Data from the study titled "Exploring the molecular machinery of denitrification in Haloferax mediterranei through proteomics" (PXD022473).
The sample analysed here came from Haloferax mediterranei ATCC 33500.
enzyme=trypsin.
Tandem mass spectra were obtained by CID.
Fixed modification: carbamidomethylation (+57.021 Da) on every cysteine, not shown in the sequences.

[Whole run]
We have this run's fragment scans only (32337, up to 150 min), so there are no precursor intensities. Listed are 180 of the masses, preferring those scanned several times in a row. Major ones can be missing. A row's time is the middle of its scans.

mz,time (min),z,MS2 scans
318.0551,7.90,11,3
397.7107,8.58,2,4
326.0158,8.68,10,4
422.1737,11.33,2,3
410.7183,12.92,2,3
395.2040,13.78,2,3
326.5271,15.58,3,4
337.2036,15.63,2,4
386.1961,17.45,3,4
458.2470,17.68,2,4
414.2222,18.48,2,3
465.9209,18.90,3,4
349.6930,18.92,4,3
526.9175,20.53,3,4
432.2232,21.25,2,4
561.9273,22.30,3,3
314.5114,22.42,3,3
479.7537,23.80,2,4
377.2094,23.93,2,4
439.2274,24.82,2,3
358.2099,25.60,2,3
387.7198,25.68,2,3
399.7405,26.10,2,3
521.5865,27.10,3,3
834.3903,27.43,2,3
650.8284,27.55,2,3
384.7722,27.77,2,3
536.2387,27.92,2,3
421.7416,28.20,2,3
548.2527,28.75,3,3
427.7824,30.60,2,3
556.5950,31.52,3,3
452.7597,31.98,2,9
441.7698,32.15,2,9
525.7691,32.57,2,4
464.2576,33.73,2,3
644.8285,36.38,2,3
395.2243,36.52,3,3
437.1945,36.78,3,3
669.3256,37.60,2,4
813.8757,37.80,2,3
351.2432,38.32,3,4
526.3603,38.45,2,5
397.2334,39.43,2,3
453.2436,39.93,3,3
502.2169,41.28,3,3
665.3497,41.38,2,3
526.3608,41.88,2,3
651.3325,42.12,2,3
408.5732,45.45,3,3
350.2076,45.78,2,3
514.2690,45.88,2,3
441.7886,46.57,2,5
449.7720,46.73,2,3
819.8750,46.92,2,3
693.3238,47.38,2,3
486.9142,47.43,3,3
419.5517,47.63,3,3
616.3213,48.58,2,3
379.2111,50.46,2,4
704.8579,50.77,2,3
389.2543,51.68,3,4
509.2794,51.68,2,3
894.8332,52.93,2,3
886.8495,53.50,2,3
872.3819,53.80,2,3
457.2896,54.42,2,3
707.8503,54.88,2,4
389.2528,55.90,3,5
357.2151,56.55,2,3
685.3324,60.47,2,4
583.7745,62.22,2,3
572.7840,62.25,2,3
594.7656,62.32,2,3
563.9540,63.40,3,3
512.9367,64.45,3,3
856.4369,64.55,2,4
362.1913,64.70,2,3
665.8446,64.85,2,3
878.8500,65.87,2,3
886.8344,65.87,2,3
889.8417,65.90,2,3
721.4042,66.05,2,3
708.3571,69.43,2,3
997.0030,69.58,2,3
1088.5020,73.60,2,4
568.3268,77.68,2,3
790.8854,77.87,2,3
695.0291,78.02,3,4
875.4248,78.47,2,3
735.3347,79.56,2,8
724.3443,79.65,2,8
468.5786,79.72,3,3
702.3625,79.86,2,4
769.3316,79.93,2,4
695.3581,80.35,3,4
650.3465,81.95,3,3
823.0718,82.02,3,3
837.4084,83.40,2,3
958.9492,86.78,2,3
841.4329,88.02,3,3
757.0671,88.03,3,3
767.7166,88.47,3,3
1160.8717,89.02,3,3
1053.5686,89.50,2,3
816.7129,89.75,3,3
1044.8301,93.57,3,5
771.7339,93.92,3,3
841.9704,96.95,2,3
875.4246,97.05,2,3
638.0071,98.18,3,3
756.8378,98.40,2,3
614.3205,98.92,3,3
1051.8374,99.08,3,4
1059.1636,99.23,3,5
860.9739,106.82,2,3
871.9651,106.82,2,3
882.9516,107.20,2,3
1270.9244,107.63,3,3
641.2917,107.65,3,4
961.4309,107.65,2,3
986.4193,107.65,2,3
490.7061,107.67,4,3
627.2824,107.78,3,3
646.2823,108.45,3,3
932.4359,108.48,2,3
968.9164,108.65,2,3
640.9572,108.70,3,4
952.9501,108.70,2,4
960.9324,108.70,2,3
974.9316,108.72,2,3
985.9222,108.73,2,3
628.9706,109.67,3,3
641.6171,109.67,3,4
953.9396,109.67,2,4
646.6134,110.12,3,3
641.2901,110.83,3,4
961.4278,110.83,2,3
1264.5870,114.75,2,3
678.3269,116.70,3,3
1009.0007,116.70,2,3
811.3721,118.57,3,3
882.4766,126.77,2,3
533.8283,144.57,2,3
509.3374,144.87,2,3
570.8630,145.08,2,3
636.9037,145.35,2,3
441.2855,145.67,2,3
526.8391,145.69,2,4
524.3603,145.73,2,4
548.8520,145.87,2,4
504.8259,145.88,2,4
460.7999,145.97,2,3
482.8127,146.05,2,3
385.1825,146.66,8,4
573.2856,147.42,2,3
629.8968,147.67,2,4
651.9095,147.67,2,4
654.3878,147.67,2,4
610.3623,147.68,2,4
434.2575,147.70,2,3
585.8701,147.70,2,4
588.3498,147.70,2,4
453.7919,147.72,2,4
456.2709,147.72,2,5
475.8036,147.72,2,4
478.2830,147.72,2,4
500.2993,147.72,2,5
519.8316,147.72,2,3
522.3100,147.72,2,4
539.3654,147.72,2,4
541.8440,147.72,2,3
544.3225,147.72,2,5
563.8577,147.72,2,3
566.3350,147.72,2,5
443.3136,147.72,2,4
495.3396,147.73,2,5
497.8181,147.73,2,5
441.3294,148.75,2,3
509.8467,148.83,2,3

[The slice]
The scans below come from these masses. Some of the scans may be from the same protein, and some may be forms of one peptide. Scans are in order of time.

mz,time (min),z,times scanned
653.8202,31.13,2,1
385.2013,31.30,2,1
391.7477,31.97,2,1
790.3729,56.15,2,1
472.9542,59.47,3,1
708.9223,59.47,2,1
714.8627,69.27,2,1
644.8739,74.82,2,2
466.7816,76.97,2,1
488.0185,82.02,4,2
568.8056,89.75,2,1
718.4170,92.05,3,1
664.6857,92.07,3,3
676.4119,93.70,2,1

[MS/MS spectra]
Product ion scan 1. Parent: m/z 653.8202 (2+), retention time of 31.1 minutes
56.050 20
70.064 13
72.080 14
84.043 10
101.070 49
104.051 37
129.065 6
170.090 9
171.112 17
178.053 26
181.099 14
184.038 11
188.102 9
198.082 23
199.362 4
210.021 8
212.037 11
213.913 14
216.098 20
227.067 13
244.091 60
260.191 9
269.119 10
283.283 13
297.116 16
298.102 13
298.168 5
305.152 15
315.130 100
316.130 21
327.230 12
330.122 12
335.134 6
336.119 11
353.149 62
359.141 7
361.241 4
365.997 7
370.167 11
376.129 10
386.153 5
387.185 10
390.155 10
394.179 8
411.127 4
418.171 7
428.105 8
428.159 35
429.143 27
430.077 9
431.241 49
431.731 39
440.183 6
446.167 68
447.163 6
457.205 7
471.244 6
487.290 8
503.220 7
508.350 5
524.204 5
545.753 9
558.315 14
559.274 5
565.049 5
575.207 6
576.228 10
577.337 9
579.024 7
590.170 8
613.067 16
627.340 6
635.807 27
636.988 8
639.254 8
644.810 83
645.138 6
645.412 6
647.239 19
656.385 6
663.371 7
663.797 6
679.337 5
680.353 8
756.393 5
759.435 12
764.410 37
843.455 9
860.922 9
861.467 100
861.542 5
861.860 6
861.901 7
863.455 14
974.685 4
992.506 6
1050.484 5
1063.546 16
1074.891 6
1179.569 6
Interpreted peaks:
* 70.064 = P immonium
* 101.070 = a1
* 104.051 = M immonium
* 216.098 = a2
* 227.067 = b2-NH3
* 244.091 = b2
* 297.116 = b3-H2O
* 298.102 = b3-NH3
* 315.130 = b3
* 361.241 = y3
* 387.185 = internal PTST
* 428.159 = b4-H2O
* 429.143 = b4-NH3
* 431.241 = y8++
* 446.167 = b4
* 558.315 = y5-H2O
* 644.810 = parent-H2O++
* 663.371 = y6
* 764.410 = y7
* 843.455 = y8-H2O
* 861.467 = y8
* 992.506 = y9
* 1063.546 = y10
Possible peptides: {"QDAMPTSTNTIK": 0.99}
Source protein: cytochrome-c oxidase (coxB, I3R3B9)

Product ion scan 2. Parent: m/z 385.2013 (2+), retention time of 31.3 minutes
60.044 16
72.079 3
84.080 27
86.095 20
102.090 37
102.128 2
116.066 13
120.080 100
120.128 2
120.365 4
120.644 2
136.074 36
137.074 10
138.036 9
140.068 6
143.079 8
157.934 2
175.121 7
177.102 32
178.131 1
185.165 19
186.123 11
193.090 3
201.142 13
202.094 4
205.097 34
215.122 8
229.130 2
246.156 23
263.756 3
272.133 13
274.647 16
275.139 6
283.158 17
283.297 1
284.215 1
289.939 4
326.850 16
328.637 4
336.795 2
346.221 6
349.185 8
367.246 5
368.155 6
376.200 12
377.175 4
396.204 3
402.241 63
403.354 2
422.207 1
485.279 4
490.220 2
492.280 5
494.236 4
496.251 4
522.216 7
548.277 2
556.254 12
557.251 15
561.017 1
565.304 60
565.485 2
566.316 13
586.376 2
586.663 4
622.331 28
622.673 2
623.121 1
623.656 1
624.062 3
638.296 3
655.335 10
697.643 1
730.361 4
Interpreted peaks:
* 72.079 = V immonium
* 120.080 = F immonium
* 136.074 = Y immonium
* 175.121 = y1
* 177.102 = a2
* 205.097 = b2
* 229.130 = y2-NH3
* 246.156 = y2
* 274.647 = y5-NH3++
* 283.158 = y5++
* 368.155 = b3
* 376.200 = parent-H2O++
* 402.241 = y4
* 548.277 = y5-NH3
* 565.304 = y5
* 622.331 = y6
Possible peptides: {"FGYGVAR": 0.90}
Source protein: 1,4-dihydroxy-2-naphthoate octaprenyltransferase (menA, I3R4S4)

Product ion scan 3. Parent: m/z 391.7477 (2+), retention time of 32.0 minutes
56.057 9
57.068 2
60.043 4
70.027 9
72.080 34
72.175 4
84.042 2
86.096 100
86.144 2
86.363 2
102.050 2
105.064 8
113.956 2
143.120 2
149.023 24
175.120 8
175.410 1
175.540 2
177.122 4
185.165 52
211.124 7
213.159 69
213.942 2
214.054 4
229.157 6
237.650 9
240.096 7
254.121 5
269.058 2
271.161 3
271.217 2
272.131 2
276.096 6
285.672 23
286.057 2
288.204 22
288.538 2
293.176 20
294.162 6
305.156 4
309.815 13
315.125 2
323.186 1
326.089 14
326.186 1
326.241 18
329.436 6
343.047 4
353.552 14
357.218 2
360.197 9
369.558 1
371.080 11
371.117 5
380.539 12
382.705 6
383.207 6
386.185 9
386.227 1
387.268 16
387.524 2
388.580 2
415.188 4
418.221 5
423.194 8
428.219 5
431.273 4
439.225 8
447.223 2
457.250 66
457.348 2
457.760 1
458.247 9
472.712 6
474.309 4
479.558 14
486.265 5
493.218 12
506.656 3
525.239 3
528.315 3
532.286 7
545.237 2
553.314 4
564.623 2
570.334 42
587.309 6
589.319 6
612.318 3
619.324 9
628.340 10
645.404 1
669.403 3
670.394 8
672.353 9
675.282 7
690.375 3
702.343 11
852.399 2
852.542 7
Interpreted peaks:
* 72.080 = V immonium
* 86.096 = L/I immonium
* 175.120 = y1
* 185.165 = a2
* 213.159 = b2
* 272.131 = y2-NH3
* 285.672 = y5++
* 326.241 = b3
* 360.197 = y3
* 457.250 = y4
* 553.314 = y5-NH3
* 570.334 = y5
* 669.403 = y6
Possible peptides: {"IVIPANR": 0.90}
Source protein: cytochrome-c oxidase (coxB, I3R3B9)

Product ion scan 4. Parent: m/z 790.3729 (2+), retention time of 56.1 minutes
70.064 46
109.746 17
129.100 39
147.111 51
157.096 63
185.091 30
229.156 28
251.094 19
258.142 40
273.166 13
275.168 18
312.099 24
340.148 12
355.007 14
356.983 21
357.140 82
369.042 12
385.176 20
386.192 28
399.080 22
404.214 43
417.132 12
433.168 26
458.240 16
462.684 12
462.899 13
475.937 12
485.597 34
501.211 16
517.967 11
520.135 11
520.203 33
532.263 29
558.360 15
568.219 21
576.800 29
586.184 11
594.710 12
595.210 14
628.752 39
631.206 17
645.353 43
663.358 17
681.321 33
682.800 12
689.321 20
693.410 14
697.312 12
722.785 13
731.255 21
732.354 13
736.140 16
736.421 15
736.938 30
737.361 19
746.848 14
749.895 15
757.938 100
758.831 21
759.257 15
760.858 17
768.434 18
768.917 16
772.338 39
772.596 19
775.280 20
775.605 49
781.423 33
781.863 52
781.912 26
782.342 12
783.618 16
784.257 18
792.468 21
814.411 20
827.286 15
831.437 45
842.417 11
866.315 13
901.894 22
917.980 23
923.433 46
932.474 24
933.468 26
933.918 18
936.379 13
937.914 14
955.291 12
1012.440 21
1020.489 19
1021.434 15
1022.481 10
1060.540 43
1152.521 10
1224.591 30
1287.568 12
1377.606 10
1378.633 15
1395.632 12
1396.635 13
Interpreted peaks:
* 70.064 = P immonium
* 129.100 = y1-H2O
* 147.111 = y1
* 157.096 = a2
* 185.091 = b2
* 258.142 = y2-NH3
* 275.168 = y2
* 357.140 = b4
* 404.214 = y3
* 433.168 = internal PGDY
* 458.240 = y7-NH3++
* 520.203 = b5
* 532.263 = y4
* 645.353 = y5
* 689.321 = y11-H2O++
* 746.848 = y12++
* 781.863 = parent-NH3++
* 814.411 = y6-NH3
* 831.437 = y6
* 932.474 = y7
* 1060.540 = y8
* 1287.568 = b11-H2O
* 1378.633 = y11-NH3
* 1395.632 = y11
* 1396.635 = y11 isotope
Possible peptides: {"SPGDYQTWLQEQK": 0.99}
Source protein: cytochrome-c oxidase (coxB, I3R3B9)

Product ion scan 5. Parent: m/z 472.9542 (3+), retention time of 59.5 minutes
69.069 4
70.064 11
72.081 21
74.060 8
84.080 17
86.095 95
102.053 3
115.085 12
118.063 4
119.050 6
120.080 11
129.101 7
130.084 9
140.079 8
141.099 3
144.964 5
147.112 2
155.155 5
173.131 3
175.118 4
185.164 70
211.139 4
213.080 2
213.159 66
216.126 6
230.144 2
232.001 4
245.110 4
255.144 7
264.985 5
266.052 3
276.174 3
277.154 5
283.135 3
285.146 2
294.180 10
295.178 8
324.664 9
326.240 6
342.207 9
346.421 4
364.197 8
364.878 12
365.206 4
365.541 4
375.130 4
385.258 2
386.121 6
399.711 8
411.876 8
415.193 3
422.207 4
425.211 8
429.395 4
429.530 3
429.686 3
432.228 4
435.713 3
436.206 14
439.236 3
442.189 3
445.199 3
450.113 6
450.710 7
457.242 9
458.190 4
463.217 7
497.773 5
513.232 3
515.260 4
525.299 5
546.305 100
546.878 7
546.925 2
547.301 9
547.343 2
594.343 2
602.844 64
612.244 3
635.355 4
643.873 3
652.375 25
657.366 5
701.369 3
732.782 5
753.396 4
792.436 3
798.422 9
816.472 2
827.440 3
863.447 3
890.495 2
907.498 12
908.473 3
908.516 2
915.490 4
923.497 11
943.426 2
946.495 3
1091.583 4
Compared with scan 3, the neutral mass is about 634.36 Da heavier. Shared peaks include scan 3's b2 and b3. Shifted by that mass, divided by the ion's charge: that scan's y5++ to 602.844 (y10++ here).
Interpreted peaks:
* 70.064 = P immonium
* 72.081 = V immonium
* 74.060 = y1++
* 84.080 = K-NH3 immonium
* 86.095 = L/I immonium
* 120.080 = F immonium
* 129.101 = y1-H2O
* 130.084 = y1-NH3
* 147.112 = y1
* 185.164 = a2
* 213.159 = b2
* 277.154 = y2-NH3
* 294.180 = y2
* 326.240 = b3
* 439.236 = internal PANR
* 457.242 = y3
* 497.773 = y8++
* 546.305 = y9++
* 602.844 = y10++
* 635.355 = internal PANRPV
* 643.873 = y11-NH3++
* 652.375 = y11++
* 792.436 = y6-NH3
* 923.497 = y7
* 1091.583 = y9
Possible peptides: {"IVIPANRPVYFK": 0.90}
Source protein: cytochrome-c oxidase (coxB, I3R3B9)

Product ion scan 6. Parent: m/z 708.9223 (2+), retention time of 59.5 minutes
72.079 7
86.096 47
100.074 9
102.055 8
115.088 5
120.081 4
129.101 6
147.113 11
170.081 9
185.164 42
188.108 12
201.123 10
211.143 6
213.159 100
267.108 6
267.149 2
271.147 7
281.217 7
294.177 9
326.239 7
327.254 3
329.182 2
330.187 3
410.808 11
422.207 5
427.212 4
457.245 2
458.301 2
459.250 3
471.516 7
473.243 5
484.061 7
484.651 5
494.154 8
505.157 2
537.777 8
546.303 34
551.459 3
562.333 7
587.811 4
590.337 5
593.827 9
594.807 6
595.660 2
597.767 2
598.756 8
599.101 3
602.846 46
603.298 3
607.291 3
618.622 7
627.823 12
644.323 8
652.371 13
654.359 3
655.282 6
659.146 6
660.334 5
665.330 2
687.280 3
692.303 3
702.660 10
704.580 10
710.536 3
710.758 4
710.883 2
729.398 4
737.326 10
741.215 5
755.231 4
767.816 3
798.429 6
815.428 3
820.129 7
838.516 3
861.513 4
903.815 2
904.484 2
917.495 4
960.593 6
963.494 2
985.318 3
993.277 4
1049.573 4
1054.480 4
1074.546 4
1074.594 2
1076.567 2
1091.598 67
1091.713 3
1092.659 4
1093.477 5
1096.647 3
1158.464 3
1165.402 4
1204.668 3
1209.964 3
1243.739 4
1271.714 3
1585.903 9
Same neutral mass as scan 5, at another charge and at about the same time. The peaks in common include scan 5's b3, y1, y2, y3, y9, y9++, y10++ and y11++.
Interpreted peaks:
* 72.079 = V immonium
* 86.096 = L/I immonium
* 120.081 = F immonium
* 129.101 = y1-H2O
* 147.113 = y1
* 185.164 = a2
* 211.143 = internal IP
* 213.159 = b2
* 294.177 = y2
* 326.239 = b3
* 457.245 = y3
* 546.303 = y9++
* 562.333 = b10++
* 602.846 = y10++
* 652.371 = y11++
* 960.593 = b9
* 1091.598 = y9
* 1204.668 = y10
Possible peptides: {"IVIPANRPVYFK": 0.99}
Source protein: cytochrome-c oxidase (coxB, I3R3B9)

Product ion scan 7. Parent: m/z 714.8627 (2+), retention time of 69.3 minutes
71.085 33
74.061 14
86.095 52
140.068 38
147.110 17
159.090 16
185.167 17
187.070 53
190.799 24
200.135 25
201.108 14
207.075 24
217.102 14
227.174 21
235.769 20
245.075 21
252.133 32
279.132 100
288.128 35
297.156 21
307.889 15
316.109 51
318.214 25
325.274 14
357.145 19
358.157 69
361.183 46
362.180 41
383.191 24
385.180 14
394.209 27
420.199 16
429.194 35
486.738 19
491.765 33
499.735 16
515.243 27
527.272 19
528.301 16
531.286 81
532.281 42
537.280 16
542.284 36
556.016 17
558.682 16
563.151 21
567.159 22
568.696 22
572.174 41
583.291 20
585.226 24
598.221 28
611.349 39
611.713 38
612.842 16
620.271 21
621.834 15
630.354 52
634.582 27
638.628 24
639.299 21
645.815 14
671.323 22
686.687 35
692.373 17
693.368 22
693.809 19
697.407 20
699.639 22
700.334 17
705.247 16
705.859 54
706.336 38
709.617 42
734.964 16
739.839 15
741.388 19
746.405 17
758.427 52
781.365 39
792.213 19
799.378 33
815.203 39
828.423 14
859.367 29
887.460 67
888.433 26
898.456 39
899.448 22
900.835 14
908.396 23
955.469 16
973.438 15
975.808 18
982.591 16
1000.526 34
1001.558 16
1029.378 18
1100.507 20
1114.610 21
Interpreted peaks:
* 86.095 = L/I immonium
* 187.070 = b2
* 316.109 = b3
* 358.157 = internal DEL
* 361.183 = y3
* 429.194 = b4
* 491.765 = y9-H2O++
* 531.286 = y5
* 542.284 = b5
* 612.842 = y11-H2O++
* 621.834 = y11++
* 630.354 = y6
* 671.323 = b6
* 705.859 = parent-H2O++
* 741.388 = y7-NH3
* 758.427 = y7
* 781.365 = b7-H2O
* 799.378 = b7
* 887.460 = y8
* 898.456 = b8
* 955.469 = b9
* 1000.526 = y9
Possible peptides: {"ADELLEQVGLADR": 0.90}
Source protein: ABC transporter ATP-binding protein (lolD, I3R6Q1)

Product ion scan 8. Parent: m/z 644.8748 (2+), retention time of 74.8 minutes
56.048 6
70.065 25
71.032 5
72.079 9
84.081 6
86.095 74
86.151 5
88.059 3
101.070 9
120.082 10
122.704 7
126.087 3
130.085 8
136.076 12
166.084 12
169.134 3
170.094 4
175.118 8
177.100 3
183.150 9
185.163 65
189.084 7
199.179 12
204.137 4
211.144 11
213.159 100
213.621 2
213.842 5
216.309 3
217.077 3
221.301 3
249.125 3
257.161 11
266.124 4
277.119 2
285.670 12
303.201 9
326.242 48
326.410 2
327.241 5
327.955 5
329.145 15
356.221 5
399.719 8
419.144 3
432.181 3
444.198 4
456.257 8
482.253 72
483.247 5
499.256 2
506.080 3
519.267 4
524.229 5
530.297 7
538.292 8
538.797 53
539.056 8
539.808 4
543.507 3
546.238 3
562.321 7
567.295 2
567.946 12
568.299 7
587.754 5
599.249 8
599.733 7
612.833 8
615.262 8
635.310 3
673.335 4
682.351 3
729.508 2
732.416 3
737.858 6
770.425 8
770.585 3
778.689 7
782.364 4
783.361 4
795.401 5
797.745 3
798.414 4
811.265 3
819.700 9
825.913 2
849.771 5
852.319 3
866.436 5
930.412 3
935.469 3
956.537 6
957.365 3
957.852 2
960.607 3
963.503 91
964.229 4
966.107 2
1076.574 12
Relative to scan 6, the neutral mass is about 128.09 Da lighter. The peaks in common include that scan's b2, b3, b9 and b10++. Shifted by that mass, divided by the ion's charge: scan 6's y2 to 166.084 (y1 here), y3 to 329.145 (y2 here), y9 to 963.503 (y8 here), y9++ to 482.253 (y8++ here), y10 to 1076.574 (y9 here).
Interpreted peaks:
* 70.065 = P immonium
* 72.079 = V immonium
* 86.095 = L/I immonium
* 120.082 = F immonium
* 136.076 = Y immonium
* 166.084 = y1
* 185.163 = a2
* 211.144 = internal IP
* 213.159 = b2
* 326.242 = b3
* 329.145 = y2
* 482.253 = y8++
* 538.797 = y9++
* 562.321 = b10++
* 795.401 = y6
* 866.436 = y7
* 960.607 = b9
* 963.503 = y8
* 1076.574 = y9
Possible peptides: {"IVIPANRPVYF": 0.98}
Source protein: cytochrome-c oxidase (coxB, I3R3B9)

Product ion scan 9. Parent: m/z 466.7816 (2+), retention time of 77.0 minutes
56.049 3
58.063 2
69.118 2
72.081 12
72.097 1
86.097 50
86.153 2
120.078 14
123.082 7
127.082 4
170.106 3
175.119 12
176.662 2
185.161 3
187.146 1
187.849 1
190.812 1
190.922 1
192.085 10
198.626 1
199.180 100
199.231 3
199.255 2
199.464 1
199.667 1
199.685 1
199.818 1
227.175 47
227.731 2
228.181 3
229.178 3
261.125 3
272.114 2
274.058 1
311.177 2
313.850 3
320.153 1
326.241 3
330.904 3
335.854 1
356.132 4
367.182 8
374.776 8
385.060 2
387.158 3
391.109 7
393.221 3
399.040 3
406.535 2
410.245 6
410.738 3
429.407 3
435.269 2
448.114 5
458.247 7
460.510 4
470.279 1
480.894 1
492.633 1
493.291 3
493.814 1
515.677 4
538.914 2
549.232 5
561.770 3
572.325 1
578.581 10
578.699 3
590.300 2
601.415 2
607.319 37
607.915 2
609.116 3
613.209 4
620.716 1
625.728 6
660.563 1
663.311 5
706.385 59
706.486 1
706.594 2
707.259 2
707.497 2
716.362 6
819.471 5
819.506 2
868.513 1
Interpreted peaks:
* 72.081 = V immonium
* 86.097 = L/I immonium
* 120.078 = F immonium
* 175.119 = y1
* 199.180 = a2
* 227.175 = b2
* 228.181 = b2 isotope
* 326.241 = b3
* 435.269 = y3
* 607.319 = y5
* 706.385 = y6
* 819.471 = y7
Possible peptides: {"LLVDGFLR": 0.95}
Source protein: MaoC family dehydratase (maoC3, I3R8L1)

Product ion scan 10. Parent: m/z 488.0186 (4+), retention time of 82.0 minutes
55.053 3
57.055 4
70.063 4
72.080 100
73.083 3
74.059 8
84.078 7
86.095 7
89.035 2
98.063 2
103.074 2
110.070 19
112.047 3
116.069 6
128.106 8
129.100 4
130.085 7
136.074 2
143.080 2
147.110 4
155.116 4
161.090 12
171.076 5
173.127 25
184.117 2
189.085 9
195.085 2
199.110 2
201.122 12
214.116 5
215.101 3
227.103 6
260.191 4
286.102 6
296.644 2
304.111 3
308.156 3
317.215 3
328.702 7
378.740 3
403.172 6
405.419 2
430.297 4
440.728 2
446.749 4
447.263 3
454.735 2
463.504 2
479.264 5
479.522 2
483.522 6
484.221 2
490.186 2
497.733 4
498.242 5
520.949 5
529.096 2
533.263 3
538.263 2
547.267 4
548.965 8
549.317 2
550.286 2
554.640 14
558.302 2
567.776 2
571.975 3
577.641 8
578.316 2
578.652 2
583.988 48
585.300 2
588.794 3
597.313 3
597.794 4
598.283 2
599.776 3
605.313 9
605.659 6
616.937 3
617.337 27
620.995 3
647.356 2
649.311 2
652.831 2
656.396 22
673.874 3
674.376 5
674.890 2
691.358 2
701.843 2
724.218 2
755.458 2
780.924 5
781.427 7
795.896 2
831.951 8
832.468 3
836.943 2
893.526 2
Interpreted peaks:
* 70.063 = P immonium
* 72.080 = V immonium
* 73.083 = V immonium isotope
* 74.059 = y1++
* 86.095 = L/I immonium
* 110.070 = H immonium
* 129.100 = y1-H2O
* 130.085 = y1-NH3
* 147.110 = y1
* 161.090 = internal TS-CO
* 171.076 = internal TS-H2O
* 173.127 = a2
* 189.085 = internal TS
* 195.085 = internal HG
* 201.122 = b2
* 215.101 = internal DV
* 227.103 = internal PE
* 260.191 = y2
* 286.102 = internal STD-H2O
* 304.111 = internal STD
* 317.215 = y3
* 328.702 = y6++
* 430.297 = y4
* 520.949 = y14+++
* 554.640 = y15+++
* 588.794 = b11-H2O++
* 597.794 = b11++
* 617.337 = y11++
* 656.396 = y6
* 673.874 = y12++
* 674.376 = y12++ isotope
* 755.458 = y7
* 780.924 = y14++
* 781.427 = y14++ isotope
Possible peptides: {"VTSTDVIHGFHVPELGLK": 0.99}
Source protein: cytochrome-c oxidase (coxB, I3R3B9)

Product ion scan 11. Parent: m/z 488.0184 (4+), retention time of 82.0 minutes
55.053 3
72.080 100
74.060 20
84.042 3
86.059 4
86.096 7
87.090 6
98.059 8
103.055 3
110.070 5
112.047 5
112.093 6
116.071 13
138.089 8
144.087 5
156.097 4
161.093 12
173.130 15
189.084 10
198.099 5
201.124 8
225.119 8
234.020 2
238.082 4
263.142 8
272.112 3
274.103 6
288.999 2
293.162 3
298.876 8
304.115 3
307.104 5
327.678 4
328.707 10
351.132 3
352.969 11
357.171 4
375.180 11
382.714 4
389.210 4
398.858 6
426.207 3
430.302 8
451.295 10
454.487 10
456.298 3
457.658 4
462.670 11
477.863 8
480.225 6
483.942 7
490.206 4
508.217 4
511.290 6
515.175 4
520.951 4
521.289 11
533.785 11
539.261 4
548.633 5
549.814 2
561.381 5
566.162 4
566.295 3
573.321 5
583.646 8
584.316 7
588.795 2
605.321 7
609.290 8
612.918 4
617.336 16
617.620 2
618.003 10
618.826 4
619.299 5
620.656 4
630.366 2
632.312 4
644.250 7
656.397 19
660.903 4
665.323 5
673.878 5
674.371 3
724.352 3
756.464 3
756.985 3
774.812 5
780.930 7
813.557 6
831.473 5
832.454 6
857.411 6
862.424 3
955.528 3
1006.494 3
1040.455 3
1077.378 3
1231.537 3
The same precursor as scan 10 and at about the same time. The peaks in common include that scan's y1++, y4, y6, y6++, y11++, y12++, y14++ and y14+++.
Interpreted peaks:
* 72.080 = V immonium
* 74.060 = y1++
* 86.096 = L/I immonium
* 110.070 = H immonium
* 173.130 = a2
* 201.124 = b2
* 304.115 = internal STD
* 328.707 = y6++
* 389.210 = b4
* 430.302 = y4
* 511.290 = y9-H2O++
* 520.951 = y14+++
* 583.646 = y16+++
* 588.795 = b11-H2O++
* 617.336 = y11++
* 656.397 = y6
* 673.878 = y12++
* 780.930 = y14++
Possible peptides: {"VTSTDVIHGFHVPELGLK": 0.90}
Source protein: cytochrome-c oxidase (coxB, I3R3B9)

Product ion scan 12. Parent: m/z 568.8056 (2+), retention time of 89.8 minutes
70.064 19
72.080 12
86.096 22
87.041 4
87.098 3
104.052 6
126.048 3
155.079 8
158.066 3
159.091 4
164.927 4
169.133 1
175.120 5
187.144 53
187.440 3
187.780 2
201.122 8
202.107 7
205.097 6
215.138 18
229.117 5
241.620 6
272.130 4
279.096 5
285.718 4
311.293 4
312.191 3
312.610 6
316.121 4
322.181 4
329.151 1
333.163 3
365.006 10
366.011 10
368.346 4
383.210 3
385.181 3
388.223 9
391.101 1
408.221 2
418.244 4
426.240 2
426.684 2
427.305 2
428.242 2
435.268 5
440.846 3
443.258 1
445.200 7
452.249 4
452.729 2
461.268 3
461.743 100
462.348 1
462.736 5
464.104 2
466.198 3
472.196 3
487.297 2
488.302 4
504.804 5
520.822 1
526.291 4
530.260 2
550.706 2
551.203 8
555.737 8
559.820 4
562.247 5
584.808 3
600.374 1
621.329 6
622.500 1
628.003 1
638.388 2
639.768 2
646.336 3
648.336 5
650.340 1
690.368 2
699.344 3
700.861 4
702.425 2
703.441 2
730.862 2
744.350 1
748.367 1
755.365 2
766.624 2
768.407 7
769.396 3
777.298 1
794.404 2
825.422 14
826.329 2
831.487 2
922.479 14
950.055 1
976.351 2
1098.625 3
Interpreted peaks:
* 70.064 = P immonium
* 86.096 = L/I immonium
* 87.098 = L/I immonium isotope
* 155.079 = internal PG
* 175.120 = y1
* 187.144 = a2
* 205.097 = internal GF
* 215.138 = b2
* 312.191 = b3
* 418.244 = y3-NH3
* 435.268 = y3
* 452.729 = y8-H2O++
* 461.743 = y8++
* 621.329 = y5
* 768.407 = y6
* 825.422 = y7
* 922.479 = y8
Possible peptides: {"TLPGFGELFR": 0.90}
Source protein: Molybdenum cofactor biosynthesis protein (moaB_1, I3R7Y4)

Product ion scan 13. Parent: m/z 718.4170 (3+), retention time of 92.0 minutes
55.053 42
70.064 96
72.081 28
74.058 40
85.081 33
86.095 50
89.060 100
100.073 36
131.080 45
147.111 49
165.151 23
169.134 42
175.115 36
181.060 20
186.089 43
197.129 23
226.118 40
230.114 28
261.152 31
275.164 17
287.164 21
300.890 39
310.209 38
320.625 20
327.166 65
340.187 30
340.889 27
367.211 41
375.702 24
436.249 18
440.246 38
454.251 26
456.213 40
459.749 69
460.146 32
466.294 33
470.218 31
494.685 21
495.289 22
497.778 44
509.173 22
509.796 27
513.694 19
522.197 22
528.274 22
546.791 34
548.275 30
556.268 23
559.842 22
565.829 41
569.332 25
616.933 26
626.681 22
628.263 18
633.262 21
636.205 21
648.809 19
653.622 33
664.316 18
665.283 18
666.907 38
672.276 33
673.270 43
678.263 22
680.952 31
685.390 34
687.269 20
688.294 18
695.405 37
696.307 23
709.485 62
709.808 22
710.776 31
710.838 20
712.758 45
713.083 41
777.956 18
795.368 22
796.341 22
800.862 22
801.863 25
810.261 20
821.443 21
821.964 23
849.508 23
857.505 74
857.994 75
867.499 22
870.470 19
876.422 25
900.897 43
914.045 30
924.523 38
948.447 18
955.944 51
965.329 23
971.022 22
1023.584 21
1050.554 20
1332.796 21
Interpreted peaks:
* 70.064 = P immonium
* 72.081 = V immonium
* 74.058 = T immonium
* 86.095 = L/I immonium
* 147.111 = y1
* 226.118 = b2
* 230.114 = internal GTA
* 327.166 = b3
* 440.246 = b4
* 454.251 = y10-NH3++
* 559.842 = y12-H2O++
* 666.907 = y14++
* 712.758 = parent-NH3+++
* 821.443 = b9
* 849.508 = y9-H2O
* 857.505 = y19++
* 867.499 = y9
* 914.045 = y20++
* 924.523 = y10
* 1023.584 = y11
* 1332.796 = y14
Possible peptides: {"PQTLPAAAAPVLVGTALAVHAGK": 0.85}
Source protein: 1,4-dihydroxy-2-naphthoate octaprenyltransferase (menA, I3R4S4)

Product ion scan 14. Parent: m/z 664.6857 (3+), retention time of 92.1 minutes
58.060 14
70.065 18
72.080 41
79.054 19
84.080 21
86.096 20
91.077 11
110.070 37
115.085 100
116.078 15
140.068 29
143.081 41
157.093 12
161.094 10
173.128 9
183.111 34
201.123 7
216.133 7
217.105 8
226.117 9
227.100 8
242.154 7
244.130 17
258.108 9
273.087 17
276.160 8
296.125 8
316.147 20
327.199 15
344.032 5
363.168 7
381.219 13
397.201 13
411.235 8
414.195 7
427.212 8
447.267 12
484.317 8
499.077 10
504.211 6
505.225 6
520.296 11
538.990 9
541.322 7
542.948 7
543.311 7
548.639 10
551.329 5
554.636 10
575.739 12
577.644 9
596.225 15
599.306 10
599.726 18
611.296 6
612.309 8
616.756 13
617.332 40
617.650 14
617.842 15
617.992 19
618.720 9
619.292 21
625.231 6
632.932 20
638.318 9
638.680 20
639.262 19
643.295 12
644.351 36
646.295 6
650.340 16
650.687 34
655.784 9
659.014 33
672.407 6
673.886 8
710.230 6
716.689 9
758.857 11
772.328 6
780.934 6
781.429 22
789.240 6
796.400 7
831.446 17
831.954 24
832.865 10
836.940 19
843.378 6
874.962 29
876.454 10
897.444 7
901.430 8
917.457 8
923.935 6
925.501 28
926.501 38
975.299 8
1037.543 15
Interpreted peaks: none
Possible peptides: unidentified

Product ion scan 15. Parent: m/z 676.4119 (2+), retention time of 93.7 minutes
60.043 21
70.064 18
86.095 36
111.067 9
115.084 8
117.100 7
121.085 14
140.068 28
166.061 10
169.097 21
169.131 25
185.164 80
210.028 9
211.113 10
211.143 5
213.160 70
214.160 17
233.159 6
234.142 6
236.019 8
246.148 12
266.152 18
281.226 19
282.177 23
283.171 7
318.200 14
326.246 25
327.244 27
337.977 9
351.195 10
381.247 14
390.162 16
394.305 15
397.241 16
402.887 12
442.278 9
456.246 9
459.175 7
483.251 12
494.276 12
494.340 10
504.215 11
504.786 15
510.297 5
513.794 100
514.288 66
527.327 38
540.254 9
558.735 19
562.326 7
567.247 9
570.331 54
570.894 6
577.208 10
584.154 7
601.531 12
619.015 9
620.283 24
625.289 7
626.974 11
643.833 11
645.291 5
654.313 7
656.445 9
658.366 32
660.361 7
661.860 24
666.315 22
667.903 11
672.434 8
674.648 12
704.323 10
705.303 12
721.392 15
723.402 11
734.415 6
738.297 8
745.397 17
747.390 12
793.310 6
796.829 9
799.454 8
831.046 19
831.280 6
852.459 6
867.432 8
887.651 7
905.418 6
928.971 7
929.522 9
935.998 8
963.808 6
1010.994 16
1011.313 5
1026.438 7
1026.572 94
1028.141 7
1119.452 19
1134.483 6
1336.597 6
Interpreted peaks:
* 70.064 = P immonium
* 86.095 = L/I immonium
* 185.164 = a2
* 213.160 = b2
* 326.246 = b3
* 494.340 = b5
* 504.786 = y10-H2O++
* 510.297 = y5-NH3
* 513.794 = y10++
* 527.327 = y5
* 570.331 = y11++
* 658.366 = y6
* 667.903 = parent-NH3++
* 745.397 = y7
* 929.522 = y9
* 1026.572 = y10
Possible peptides: {"VLLPALSMPIAAR": 0.99}
Source protein: 1,4-dihydroxy-2-naphthoate octaprenyltransferase (menA, I3R4S4)

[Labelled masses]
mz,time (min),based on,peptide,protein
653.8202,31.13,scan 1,QDAMPTSTNTIK,coxB
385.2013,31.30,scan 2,FGYGVAR,menA
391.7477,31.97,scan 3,IVIPANR,coxB
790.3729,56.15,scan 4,SPGDYQTWLQEQK,coxB
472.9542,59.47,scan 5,IVIPANRPVYFK,coxB
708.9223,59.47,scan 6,IVIPANRPVYFK,coxB
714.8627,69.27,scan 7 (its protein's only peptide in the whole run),ADELLEQVGLADR,lolD (rests on one peptide)
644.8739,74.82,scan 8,IVIPANRPVYF,coxB
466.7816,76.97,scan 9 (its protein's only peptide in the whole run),LLVDGFLR,maoC3 (rests on one peptide)
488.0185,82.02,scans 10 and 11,VTSTDVIHGFHVPELGLK,coxB
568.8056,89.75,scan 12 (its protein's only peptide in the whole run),TLPGFGELFR,Molybdenum cofactor biosynthesis protein (I3R7Y4) (rests on one peptide)
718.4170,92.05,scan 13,PQTLPAAAAPVLVGTALAVHAGK,menA
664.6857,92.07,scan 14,unassigned,-
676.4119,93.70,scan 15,VLLPALSMPIAAR,menA

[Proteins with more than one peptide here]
- Scans 1, 3, 4, 5, 6, 8, 10 and 11: 6 peptides of cytochrome-c oxidase (coxB, I3R3B9). These scans cover residues 148-189 and 221-233 of its 269 residues.
- Scans 2, 13 and 15: 3 peptides of 1,4-dihydroxy-2-naphthoate octaprenyltransferase (menA, I3R4S4). These scans cover residues 18-40, 227-233 and 260-272 of its 311 residues.